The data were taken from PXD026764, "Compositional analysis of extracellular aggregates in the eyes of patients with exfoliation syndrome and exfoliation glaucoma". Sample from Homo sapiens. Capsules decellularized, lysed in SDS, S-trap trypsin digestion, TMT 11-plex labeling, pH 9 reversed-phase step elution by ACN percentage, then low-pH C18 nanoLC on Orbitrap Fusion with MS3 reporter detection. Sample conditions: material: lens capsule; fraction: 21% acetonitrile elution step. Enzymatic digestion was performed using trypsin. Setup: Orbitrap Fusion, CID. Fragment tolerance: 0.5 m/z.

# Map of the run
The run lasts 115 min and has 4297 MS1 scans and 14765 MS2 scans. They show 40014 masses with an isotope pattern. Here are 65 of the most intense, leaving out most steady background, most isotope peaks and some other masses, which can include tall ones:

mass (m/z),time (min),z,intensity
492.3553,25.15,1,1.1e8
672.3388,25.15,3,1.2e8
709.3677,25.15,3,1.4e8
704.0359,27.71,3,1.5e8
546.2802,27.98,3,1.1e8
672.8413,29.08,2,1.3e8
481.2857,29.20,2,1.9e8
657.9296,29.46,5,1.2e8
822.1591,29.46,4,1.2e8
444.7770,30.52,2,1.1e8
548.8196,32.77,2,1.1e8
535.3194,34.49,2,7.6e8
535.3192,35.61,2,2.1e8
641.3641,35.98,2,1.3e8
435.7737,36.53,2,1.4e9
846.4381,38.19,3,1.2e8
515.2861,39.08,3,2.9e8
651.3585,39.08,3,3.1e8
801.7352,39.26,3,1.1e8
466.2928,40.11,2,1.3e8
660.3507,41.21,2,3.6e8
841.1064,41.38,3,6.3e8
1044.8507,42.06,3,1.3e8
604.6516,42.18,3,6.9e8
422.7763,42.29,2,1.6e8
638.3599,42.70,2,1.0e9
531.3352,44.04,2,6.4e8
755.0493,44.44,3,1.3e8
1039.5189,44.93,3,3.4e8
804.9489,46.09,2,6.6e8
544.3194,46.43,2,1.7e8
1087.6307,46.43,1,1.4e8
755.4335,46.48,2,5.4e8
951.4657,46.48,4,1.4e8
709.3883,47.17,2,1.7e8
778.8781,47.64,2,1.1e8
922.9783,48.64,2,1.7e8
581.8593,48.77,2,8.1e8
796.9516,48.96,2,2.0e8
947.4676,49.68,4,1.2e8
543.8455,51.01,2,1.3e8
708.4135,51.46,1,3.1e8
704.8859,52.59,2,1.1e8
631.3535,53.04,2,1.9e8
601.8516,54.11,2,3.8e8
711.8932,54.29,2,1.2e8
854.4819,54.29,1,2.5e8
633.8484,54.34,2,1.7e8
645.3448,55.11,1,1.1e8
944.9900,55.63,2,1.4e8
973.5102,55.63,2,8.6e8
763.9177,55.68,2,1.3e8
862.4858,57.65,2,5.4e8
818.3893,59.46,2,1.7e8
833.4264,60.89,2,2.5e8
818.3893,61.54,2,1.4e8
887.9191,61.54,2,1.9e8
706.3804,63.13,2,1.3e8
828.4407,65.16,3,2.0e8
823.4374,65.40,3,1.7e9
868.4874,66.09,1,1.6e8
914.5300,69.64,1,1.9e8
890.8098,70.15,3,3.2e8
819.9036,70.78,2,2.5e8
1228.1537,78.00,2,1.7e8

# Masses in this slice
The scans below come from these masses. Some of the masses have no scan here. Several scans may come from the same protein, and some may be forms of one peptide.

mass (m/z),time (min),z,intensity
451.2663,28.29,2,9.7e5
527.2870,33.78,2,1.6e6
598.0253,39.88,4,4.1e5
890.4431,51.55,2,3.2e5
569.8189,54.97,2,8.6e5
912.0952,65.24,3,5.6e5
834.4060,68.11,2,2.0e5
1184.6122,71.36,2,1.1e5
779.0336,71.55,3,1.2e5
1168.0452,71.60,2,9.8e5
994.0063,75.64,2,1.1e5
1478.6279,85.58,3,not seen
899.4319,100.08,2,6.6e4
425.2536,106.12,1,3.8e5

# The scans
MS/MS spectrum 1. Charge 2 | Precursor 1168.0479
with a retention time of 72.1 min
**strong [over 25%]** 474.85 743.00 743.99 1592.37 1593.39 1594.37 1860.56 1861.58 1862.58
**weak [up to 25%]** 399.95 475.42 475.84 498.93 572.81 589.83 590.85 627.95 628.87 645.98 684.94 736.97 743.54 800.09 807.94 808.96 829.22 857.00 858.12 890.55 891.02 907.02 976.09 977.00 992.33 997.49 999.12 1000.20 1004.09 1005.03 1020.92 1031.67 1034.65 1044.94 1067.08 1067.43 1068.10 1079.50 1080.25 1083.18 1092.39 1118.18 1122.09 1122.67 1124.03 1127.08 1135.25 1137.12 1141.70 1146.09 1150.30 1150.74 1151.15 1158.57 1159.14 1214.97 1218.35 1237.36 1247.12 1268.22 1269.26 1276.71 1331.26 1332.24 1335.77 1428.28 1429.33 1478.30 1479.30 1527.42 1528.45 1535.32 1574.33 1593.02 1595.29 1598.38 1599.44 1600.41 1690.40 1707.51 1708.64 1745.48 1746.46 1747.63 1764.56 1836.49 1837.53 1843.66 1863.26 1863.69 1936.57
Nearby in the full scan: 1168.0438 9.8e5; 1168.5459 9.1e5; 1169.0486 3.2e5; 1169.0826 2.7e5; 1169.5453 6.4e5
Interpretation: [TMT6plex]-VAVEDGGFYTC[Carbamidomethyl]VAFN[Deamidated]GQDR (95%)
Protein: Papilin (PAPLN, O95428)
Interpreted peaks: {"743.00": "b5", "1861.58": "b15 iso1", "474.85": "y4", "1860.56": "b15", "1592.37": "y14", "1004.09": "b8", "627.95": "b4", "1746.46": "b14 iso1", "1745.48": "b14", "589.83": "y5", "807.94": "y7", "1707.51": "y15", "1527.42": "b12", "1599.44": "b13 iso1", "1268.22": "b10", "1598.38": "b13", "1067.08": "y9", "399.95": "b2", "1528.45": "b12 iso1", "1331.26": "y11", "1005.03": "b8 iso1", "590.85": "y5 iso1", "736.97": "y6", "1269.26": "b10 iso1", "800.09": "b6", "1574.33": "y14-18", "1535.32": "y13", "907.02": "y8", "628.87": "b4 iso1", "857.00": "b7", "498.93": "b3", "1332.24": "y11 iso1", "976.09": "a8", "1836.49": "y16", "829.22": "a7", "808.96": "y7 iso1", "1708.64": "y15 iso1", "572.81": "y5-17", "1690.40": "y15-17", "1479.30": "y12 iso1", "1428.28": "b11", "1478.30": "y12"}

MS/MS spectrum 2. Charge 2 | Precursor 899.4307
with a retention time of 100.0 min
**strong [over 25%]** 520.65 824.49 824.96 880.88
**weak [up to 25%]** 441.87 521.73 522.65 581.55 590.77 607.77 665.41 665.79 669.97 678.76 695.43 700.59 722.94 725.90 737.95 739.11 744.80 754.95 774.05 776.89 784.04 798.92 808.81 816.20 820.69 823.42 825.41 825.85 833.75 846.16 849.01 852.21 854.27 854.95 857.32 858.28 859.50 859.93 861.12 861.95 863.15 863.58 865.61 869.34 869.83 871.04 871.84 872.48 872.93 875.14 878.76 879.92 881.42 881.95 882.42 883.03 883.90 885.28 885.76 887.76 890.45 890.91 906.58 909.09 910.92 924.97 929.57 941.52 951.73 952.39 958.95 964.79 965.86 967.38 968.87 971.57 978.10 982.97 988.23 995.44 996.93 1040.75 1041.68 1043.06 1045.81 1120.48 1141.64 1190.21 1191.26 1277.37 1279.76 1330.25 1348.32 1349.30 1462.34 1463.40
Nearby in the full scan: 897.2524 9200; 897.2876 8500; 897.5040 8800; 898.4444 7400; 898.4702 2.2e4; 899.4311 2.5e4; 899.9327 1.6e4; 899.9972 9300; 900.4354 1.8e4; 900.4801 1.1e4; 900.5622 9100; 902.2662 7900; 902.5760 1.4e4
Interpretation: [TMT6plex]-VIDLDEEFSANWM (50%)
Protein: Desmoglein-1 (DSG1, Q02413), a common contaminant, if the peptide is right
Interpreted peaks: {"1190.21": "b8", "1348.32": "b10", "890.91": "p-17^2+", "1462.34": "b11", "1191.26": "b8 iso1", "1043.06": "b7", "754.95": "y6", "607.77": "y5", "1349.30": "b10 iso1", "1277.37": "b9", "441.87": "b2", "1463.40": "b11 iso1", "1330.25": "b10-18", "669.97": "b4", "737.95": "y6-17"}

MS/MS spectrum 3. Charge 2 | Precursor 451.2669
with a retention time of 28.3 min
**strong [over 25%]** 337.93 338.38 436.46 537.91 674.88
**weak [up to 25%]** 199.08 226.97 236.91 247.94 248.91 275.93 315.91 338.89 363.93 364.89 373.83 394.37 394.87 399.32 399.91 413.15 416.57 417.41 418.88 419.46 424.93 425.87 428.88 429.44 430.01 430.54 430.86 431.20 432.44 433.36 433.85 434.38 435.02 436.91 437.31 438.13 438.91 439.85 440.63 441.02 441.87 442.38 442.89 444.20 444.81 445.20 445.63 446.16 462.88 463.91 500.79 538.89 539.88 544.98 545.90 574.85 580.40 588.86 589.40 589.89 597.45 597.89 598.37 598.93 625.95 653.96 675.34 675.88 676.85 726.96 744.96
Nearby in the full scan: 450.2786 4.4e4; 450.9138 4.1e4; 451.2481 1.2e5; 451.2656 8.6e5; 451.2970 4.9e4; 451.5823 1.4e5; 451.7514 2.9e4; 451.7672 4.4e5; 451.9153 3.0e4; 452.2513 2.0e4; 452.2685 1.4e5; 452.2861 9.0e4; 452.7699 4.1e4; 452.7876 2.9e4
Interpretation: ILHVYTR (95%)
Protein: A disintegrin and metalloproteinase with thrombospondin motifs 5 (ADAMTS5, Q9UNA0)
Interpreted peaks: {"337.93": "y5^2+", "674.88": "y5", "537.91": "y4", "438.91": "y3", "363.93": "b3", "394.37": "y6^2+", "538.89": "y4 iso1", "462.88": "b4", "364.89": "b3 iso1", "226.97": "b2", "625.95": "b5", "463.91": "b4 iso1"}

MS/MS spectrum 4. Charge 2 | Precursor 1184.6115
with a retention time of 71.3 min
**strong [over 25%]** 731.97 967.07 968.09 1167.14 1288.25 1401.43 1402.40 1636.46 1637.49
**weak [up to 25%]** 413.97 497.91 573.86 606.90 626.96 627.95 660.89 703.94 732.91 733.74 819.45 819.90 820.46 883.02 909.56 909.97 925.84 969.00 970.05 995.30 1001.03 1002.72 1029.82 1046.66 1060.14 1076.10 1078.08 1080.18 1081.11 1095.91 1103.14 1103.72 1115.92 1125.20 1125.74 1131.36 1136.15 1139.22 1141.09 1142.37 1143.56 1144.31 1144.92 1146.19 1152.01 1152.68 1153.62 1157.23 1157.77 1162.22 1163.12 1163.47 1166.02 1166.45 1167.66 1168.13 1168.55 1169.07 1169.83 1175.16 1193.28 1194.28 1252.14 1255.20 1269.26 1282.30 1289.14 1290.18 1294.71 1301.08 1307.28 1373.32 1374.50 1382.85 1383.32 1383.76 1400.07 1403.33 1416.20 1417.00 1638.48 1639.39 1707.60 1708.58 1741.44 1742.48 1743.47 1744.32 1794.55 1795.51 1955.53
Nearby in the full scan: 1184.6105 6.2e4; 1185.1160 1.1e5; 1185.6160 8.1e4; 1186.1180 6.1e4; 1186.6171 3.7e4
Interpretation: [TMT6plex]-ALC[Carbamidomethyl]SAPAC[Carbamidomethyl]DIIPQDEIIPR (98%)
Protein: Carbohydrate sulfotransferase 4 (CHST4, Q8NCG5)
Interpreted peaks: {"967.07": "y8", "1401.43": "b11", "1402.40": "b11 iso1", "968.09": "y8 iso1", "1636.46": "y14", "731.97": "b5", "1288.25": "b10", "1175.16": "b9", "1193.28": "y10", "660.89": "b4", "626.96": "y5", "1080.18": "y9", "1383.32": "b11-18", "1289.14": "b10 iso1", "1741.44": "b14", "732.91": "b5 iso1", "573.86": "b3", "703.94": "a5", "413.97": "b2", "627.95": "y5 iso1", "1081.11": "y9 iso1", "1795.51": "y16 iso1", "1373.32": "a11", "1794.55": "y16", "1060.14": "b8", "1157.23": "b9-18", "497.91": "y4", "1707.60": "y15"}

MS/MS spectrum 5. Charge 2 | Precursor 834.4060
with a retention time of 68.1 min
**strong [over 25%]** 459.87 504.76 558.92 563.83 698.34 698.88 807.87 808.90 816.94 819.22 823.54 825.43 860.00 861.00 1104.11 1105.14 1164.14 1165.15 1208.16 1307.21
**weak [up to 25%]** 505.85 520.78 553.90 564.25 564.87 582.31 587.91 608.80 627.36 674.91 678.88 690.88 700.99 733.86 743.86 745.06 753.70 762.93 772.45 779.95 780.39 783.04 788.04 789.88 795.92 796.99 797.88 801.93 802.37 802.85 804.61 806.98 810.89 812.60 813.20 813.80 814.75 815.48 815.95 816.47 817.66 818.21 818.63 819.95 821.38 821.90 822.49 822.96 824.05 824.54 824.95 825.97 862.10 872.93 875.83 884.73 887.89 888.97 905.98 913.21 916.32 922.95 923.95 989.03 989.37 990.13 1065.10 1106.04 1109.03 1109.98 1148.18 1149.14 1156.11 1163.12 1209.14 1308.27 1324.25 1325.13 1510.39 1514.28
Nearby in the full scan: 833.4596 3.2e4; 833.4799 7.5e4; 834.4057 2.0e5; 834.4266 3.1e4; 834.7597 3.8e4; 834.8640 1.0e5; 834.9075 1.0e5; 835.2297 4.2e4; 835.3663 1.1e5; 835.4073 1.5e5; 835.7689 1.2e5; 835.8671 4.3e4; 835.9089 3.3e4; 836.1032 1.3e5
Interpretation: [TMT6plex]-MVVWDEDGFQGR (99%)
Protein: Beta-crystallin A4 (CRYBA4, P53673)
Interpreted peaks: {"563.83": "y5", "807.87": "y7", "1104.11": "b7", "860.00": "b5", "825.43": "p-18^2+", "1105.14": "b7 iso1", "558.92": "b3", "808.90": "y7 iso1", "1208.16": "y10", "861.00": "b5 iso1", "459.87": "b2", "1307.21": "y11", "1109.03": "y9", "1109.98": "y9 iso1", "1209.14": "y10 iso1", "745.06": "b4", "678.88": "y6", "905.98": "y8-17", "989.03": "b6", "922.95": "y8"}

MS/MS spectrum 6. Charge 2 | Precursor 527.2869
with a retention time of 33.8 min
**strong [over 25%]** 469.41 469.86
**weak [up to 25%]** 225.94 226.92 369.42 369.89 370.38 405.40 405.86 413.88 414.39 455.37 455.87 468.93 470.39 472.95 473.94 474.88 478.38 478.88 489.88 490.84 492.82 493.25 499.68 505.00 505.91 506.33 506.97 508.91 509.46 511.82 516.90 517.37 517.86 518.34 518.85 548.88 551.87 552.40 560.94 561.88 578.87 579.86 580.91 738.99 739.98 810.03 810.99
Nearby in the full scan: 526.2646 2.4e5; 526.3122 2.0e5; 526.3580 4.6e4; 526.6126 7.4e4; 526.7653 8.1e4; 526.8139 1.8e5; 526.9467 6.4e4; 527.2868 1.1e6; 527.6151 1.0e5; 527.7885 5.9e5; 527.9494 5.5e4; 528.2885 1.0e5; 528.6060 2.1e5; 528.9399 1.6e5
Interpretation: [TMT6plex]-FQPHAQP (85%)
Protein: Papilin (PAPLN, O95428)
Interpreted peaks: {"469.41": "b6^2+", "810.03": "b5", "738.99": "b4", "810.99": "b5 iso1", "505.00": "b2", "739.98": "b4 iso1", "505.91": "b2 iso1"}

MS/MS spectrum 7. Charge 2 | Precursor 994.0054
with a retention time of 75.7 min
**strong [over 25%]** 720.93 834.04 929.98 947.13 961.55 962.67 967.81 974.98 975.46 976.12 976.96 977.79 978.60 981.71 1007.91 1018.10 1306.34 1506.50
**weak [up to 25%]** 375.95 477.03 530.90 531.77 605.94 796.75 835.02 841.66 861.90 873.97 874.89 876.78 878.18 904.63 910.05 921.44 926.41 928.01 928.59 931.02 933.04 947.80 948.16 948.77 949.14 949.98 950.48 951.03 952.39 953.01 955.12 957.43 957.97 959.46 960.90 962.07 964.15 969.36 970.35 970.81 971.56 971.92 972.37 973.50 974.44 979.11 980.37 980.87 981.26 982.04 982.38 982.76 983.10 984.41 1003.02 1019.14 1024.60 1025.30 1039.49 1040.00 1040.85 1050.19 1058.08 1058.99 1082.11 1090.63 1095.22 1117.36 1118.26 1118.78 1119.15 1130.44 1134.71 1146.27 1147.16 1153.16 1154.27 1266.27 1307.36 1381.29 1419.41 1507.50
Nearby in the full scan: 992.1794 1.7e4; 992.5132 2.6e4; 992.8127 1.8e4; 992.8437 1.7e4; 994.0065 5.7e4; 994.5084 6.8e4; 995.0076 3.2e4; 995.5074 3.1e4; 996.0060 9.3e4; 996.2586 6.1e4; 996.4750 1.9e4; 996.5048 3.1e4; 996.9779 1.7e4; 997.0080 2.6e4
Interpretation: M[Oxidation]YGISLC[Carbamidomethyl]QAILDETK[TMT6plex] (99%)
Protein: Annexin A1 (ANXA1, P04083)
Interpreted peaks: {"834.04": "y5", "947.13": "y6", "720.93": "y4", "1506.50": "y11", "1306.34": "y9", "1018.10": "y7", "835.02": "y5 iso1", "1153.16": "b10", "605.94": "y3", "1146.27": "y8", "1266.27": "b11", "1307.36": "y9 iso1", "1507.50": "y11 iso1", "375.95": "y1", "1419.41": "y10", "477.03": "y2", "1147.16": "y8 iso1", "1040.00": "b9", "1381.29": "b12", "1154.27": "b10 iso1", "1019.14": "y7 iso1"}

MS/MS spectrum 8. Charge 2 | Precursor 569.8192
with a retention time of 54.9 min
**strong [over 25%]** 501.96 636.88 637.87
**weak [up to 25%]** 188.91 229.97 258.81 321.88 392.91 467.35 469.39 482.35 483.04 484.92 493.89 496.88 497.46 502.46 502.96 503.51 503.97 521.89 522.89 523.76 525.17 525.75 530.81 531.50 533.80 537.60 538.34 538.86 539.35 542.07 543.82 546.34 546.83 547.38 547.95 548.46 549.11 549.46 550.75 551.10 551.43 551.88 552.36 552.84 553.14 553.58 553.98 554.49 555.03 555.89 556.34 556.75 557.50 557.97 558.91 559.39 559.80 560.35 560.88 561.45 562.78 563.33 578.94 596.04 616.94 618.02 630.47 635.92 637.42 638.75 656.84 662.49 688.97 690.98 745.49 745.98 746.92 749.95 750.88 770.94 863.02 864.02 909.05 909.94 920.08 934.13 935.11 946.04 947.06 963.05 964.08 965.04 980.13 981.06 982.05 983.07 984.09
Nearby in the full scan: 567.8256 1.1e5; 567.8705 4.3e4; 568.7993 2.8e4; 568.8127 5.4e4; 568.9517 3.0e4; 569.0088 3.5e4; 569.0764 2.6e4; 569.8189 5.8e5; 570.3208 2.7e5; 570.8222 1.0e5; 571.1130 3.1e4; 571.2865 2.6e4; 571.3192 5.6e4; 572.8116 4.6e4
Interpretation: [TMT6plex]-YEDLLTR (90%)
Protein: Growth/differentiation factor 15 (GDF15, Q99988)
Interpreted peaks: {"636.88": "b3", "501.96": "y4", "863.02": "b5", "560.35": "p-18^2+", "964.08": "b6", "749.95": "b4", "521.89": "b2", "616.94": "y5", "864.02": "b5 iso1", "745.98": "y6", "965.04": "b6 iso1", "750.88": "b4 iso1", "746.92": "y6 iso1", "618.02": "y5 iso1", "392.91": "b1", "484.92": "y4-17", "493.89": "a2"}

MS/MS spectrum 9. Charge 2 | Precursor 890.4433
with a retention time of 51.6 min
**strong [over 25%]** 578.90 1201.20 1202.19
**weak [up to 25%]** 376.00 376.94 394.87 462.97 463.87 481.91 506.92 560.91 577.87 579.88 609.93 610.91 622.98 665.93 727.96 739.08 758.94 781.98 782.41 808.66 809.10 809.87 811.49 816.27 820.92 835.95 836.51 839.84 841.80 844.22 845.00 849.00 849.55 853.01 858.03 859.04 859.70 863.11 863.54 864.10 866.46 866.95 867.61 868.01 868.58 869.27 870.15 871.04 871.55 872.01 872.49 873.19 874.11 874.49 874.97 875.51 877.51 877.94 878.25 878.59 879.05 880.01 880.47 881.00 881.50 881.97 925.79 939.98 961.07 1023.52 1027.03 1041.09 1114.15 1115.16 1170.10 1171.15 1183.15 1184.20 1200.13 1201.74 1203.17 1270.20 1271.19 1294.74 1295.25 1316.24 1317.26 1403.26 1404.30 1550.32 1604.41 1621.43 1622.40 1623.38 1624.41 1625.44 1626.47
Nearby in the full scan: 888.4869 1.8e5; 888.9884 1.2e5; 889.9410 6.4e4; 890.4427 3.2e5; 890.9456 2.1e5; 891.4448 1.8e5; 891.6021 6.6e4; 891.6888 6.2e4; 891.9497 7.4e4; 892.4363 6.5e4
Interpretation: [TMT6plex]-FSN[Deamidated]SSSSNEFSK[TMT6plex] (98%)
Protein: Filaggrin-2 (FLG2, Q5D862), a common contaminant
Interpreted peaks: {"1201.20": "y9", "578.90": "b3", "881.00": "p-18^2+", "579.88": "b3 iso1", "1403.26": "y11", "1316.24": "y10", "1170.10": "b9", "1317.26": "b10", "1404.30": "b11", "376.94": "b1", "463.87": "b2", "1114.15": "y8", "462.97": "y2", "1115.16": "y8 iso1", "1171.15": "b9 iso1", "1041.09": "b8", "376.00": "y1", "560.91": "b3-18", "739.08": "y4", "665.93": "b4"}

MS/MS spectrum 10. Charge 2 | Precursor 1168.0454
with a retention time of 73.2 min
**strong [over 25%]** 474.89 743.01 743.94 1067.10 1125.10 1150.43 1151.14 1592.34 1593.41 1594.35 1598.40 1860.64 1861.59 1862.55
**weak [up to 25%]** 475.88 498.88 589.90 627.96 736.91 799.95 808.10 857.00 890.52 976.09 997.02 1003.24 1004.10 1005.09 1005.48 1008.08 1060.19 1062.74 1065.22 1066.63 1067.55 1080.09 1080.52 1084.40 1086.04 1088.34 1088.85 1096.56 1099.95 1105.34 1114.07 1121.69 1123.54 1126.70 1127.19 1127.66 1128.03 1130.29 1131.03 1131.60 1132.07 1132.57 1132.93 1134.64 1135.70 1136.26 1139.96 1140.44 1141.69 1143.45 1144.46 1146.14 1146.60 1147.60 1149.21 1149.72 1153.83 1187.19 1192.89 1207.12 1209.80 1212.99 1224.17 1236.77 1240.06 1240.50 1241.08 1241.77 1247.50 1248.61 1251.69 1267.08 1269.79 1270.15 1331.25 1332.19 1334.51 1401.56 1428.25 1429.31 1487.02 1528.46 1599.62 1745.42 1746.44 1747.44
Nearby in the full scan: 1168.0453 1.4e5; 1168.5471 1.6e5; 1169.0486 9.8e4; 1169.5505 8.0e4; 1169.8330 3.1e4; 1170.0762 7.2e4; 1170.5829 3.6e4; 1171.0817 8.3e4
The same precursor as scan 1. The peaks in common include scan 1's b15, y4, y5, y6, y7, y9, y11 and y14.
Interpretation: [TMT6plex]-VAVEDGGFYTC[Carbamidomethyl]VAFN[Deamidated]GQDR (95%)
Protein: Papilin (PAPLN, O95428)
Interpreted peaks: {"474.89": "y4", "1860.64": "b15", "743.01": "b5", "1861.59": "b15 iso1", "1592.34": "y14", "1067.10": "y9", "743.94": "b5 iso1", "1151.14": "y10-17", "1598.40": "b13", "1004.10": "b8", "1149.21": "b9-18", "808.10": "y7", "475.88": "y4 iso1", "857.00": "b7", "1331.25": "y11", "736.91": "y6", "1745.42": "b14", "1332.19": "y11 iso1", "589.90": "y5", "1428.25": "b11", "498.88": "b3", "799.95": "b6", "627.96": "b4", "1429.31": "b11 iso1", "1005.09": "b8 iso1"}

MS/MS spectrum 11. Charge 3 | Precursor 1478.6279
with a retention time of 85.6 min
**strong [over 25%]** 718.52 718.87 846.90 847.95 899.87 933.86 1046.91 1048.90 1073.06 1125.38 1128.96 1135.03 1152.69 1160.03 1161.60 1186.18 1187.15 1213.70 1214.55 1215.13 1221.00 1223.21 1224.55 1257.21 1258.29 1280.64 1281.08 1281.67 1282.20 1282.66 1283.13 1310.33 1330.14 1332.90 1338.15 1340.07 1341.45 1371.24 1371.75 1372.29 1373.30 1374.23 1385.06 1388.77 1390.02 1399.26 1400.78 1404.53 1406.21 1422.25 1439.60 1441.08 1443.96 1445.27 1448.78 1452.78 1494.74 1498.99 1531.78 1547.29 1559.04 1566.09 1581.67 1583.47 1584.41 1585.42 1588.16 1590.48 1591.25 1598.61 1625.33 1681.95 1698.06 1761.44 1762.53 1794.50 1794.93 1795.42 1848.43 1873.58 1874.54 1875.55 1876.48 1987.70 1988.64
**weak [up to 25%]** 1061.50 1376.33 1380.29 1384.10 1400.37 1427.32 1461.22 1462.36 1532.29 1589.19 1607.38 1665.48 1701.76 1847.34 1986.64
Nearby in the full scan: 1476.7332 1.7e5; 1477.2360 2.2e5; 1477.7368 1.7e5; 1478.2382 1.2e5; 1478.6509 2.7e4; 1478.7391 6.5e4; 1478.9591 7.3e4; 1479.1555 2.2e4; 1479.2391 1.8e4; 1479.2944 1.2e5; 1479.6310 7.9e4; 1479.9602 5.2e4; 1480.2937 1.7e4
Interpretation: [TMT6plex]-DC[Carbamidomethyl]VDQPELANC[Carbamidomethyl]DLILQAQLC[Carbamidomethyl]GN[Deamidated]EYYSSFC[Carbamidomethyl]C[Carbamidomethyl]ASC[Carbamidomethyl]SR (55%) or [TMT6plex]-DC[Carbamidomethyl]VDQPELAN[Deamidated]C[Carbamidomethyl]DLILQAQLC[Carbamidomethyl]GNEYYSSFC[Carbamidomethyl]C[Carbamidomethyl]ASC[Carbamidomethyl]SR (10%) or [TMT6plex]-DC[Carbamidomethyl]VDQPELANC[Carbamidomethyl]DLILQ[Deamidated]AQLC[Carbamidomethyl]GNEYYSSFC[Carbamidomethyl]C[Carbamidomethyl]ASC[Carbamidomethyl]SR (10%) or [TMT6plex]-DC[Carbamidomethyl]VDQPELANC[Carbamidomethyl]DLILQAQ[Deamidated]LC[Carbamidomethyl]GNEYYSSFC[Carbamidomethyl]C[Carbamidomethyl]ASC[Carbamidomethyl]SR (10%)
Protein: Papilin (PAPLN, O95428)
Interpreted peaks under the best match: {"1257.21": "b9", "1258.29": "b9 iso1", "1281.67": "y21^2+", "1221.00": "y10", "1224.55": "y20^2+", "1443.96": "b23^2+", "1046.91": "y8", "1794.50": "y30^2+", "1125.38": "y18^2+", "1848.43": "y15", "1338.15": "y22^2+", "899.87": "y7", "718.87": "b4", "1073.06": "b7", "1186.18": "b8", "1547.29": "y12", "846.90": "b5", "1187.15": "b8 iso1", "1371.24": "b10", "1531.78": "y25^2+", "1213.70": "b19^2+", "1061.50": "y17^2+", "1384.10": "y11", "1847.34": "b29^2+", "1607.38": "b25^2+"}

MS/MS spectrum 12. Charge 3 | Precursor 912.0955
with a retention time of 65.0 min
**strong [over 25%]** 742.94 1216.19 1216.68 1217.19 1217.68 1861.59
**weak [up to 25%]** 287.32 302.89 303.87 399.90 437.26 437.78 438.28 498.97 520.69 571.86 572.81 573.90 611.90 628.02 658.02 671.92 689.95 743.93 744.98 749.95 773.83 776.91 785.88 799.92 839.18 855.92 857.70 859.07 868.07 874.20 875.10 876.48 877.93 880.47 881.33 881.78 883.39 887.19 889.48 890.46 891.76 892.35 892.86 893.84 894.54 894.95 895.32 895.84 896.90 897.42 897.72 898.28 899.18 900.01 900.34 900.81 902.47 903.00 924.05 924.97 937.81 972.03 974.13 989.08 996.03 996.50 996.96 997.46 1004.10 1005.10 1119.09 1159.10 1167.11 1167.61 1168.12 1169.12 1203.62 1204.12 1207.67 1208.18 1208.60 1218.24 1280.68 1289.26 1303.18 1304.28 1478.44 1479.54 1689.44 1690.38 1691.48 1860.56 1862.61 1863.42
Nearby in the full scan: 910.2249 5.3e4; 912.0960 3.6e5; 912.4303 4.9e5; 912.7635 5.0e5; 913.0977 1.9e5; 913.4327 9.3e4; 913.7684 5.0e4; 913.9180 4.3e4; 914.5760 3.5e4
Against scan 1, this peptide measures about 399.18 Da heavier. Shared peaks include that scan's b3, b4, b5 and b15. Moved by the same mass: that scan's y4 to 874.20 (y7 here), y5 to 989.08 (y8 here).
Interpretation: [TMT6plex]-VAVEDGGFYTC[Carbamidomethyl]VAFN[Deamidated]GQDRDQR (95%)
Protein: Papilin (PAPLN, O95428)
Interpreted peaks: {"1216.68": "b20^2+", "742.94": "b5", "1861.59": "b15 iso1", "996.50": "y17^2+", "1860.56": "b15", "302.89": "y2", "437.78": "y7^2+", "1168.12": "y20^2+", "743.93": "b5 iso1", "874.20": "y7", "498.97": "b3", "839.18": "b7-18", "628.02": "b4", "989.08": "y8", "875.10": "y7 iso1"}

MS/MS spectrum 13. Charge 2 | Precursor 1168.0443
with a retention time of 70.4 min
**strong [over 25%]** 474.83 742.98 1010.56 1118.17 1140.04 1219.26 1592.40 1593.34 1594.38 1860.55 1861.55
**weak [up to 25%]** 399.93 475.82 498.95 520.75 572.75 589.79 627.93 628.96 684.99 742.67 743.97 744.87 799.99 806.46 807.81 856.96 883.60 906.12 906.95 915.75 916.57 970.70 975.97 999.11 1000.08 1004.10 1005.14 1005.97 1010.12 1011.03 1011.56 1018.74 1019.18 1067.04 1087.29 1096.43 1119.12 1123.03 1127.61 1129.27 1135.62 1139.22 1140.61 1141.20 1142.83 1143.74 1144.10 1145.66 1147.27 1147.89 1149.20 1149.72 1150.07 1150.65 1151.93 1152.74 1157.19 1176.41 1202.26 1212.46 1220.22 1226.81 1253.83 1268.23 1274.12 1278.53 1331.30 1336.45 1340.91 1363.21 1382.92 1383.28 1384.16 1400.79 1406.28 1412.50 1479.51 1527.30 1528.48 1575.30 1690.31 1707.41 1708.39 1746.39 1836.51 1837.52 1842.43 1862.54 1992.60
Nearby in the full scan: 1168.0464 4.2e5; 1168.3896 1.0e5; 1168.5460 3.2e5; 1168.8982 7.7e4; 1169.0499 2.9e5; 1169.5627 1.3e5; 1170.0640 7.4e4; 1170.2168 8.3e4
Same precursor as scan 10, but 3 min earlier. Shared peaks include that scan's b6, b8, b15, y4, y5, y9, y11 and y14.
Interpretation: [TMT6plex]-VAVEDGGFYTC[Carbamidomethyl]VAFN[Deamidated]GQDR (95%)
Protein: Papilin (PAPLN, O95428)
Interpreted peaks: {"742.98": "b5", "1592.40": "y14", "1593.34": "y14 iso1", "1861.55": "b15 iso1", "1860.55": "b15", "474.83": "y4", "1150.07": "y10-18", "743.97": "b5 iso1", "1707.41": "y15", "1004.10": "b8", "498.95": "b3", "627.93": "b4", "475.82": "y4 iso1", "1149.20": "b9-18", "1836.51": "y16", "1331.30": "y11", "1139.22": "a9", "1837.52": "y16 iso1", "1067.04": "y9", "1708.39": "y15 iso1", "1005.14": "b8 iso1", "628.96": "b4 iso1", "1575.30": "y14-17", "589.79": "y5", "1690.31": "y15-17", "799.99": "b6", "1842.43": "b15-18", "1527.30": "b12", "1268.23": "b10"}

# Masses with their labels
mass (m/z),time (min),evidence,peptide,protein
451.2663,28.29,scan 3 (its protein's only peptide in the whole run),ILHVYTR,ADAMTS5 (rests on one peptide)
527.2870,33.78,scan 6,[TMT6plex]-FQPHAQP,PAPLN
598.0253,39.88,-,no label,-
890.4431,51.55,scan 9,[TMT6plex]-FSN[Deamidated]SSSSNEFSK[TMT6plex],"FLG2, a contaminant"
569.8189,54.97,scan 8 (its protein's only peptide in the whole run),[TMT6plex]-YEDLLTR,GDF15 (rests on one peptide)
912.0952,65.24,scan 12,[TMT6plex]-VAVEDGGFYTC[Carbamidomethyl]VAFN[Deamidated]GQDRDQR,PAPLN
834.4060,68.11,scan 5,[TMT6plex]-MVVWDEDGFQGR,CRYBA4
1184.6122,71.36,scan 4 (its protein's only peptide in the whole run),[TMT6plex]-ALC[Carbamidomethyl]SAPAC[Carbamidomethyl]DIIPQDEIIPR,CHST4 (rests on one peptide)
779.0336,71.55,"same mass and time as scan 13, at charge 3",[TMT6plex]-VAVEDGGFYTC[Carbamidomethyl]VAFN[Deamidated]GQDR,PAPLN
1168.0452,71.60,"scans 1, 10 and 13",[TMT6plex]-VAVEDGGFYTC[Carbamidomethyl]VAFN[Deamidated]GQDR,PAPLN
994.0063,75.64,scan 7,M[Oxidation]YGISLC[Carbamidomethyl]QAILDETK[TMT6plex],ANXA1
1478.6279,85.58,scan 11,[TMT6plex]-DC[Carbamidomethyl]VDQPELANC[Carbamidomethyl]DLILQAQLC[Carbamidomethyl]GN[Deamidated]EYYSSFC[Carbamidomethyl]C[Carbamidomethyl]ASC[Carbamidomethyl]SR (site uncertain),PAPLN
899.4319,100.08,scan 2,[TMT6plex]-VIDLDEEFSANWM (uncertain),"DSG1, a contaminant, if the peptide is right"
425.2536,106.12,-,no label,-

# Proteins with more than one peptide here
- Scans 1, 6, 10, 11, 12 and 13: 4 peptides of Papilin (PAPLN, O95428). These scans cover residues 1102-1123 and 1234-1275 of its 1278 residues.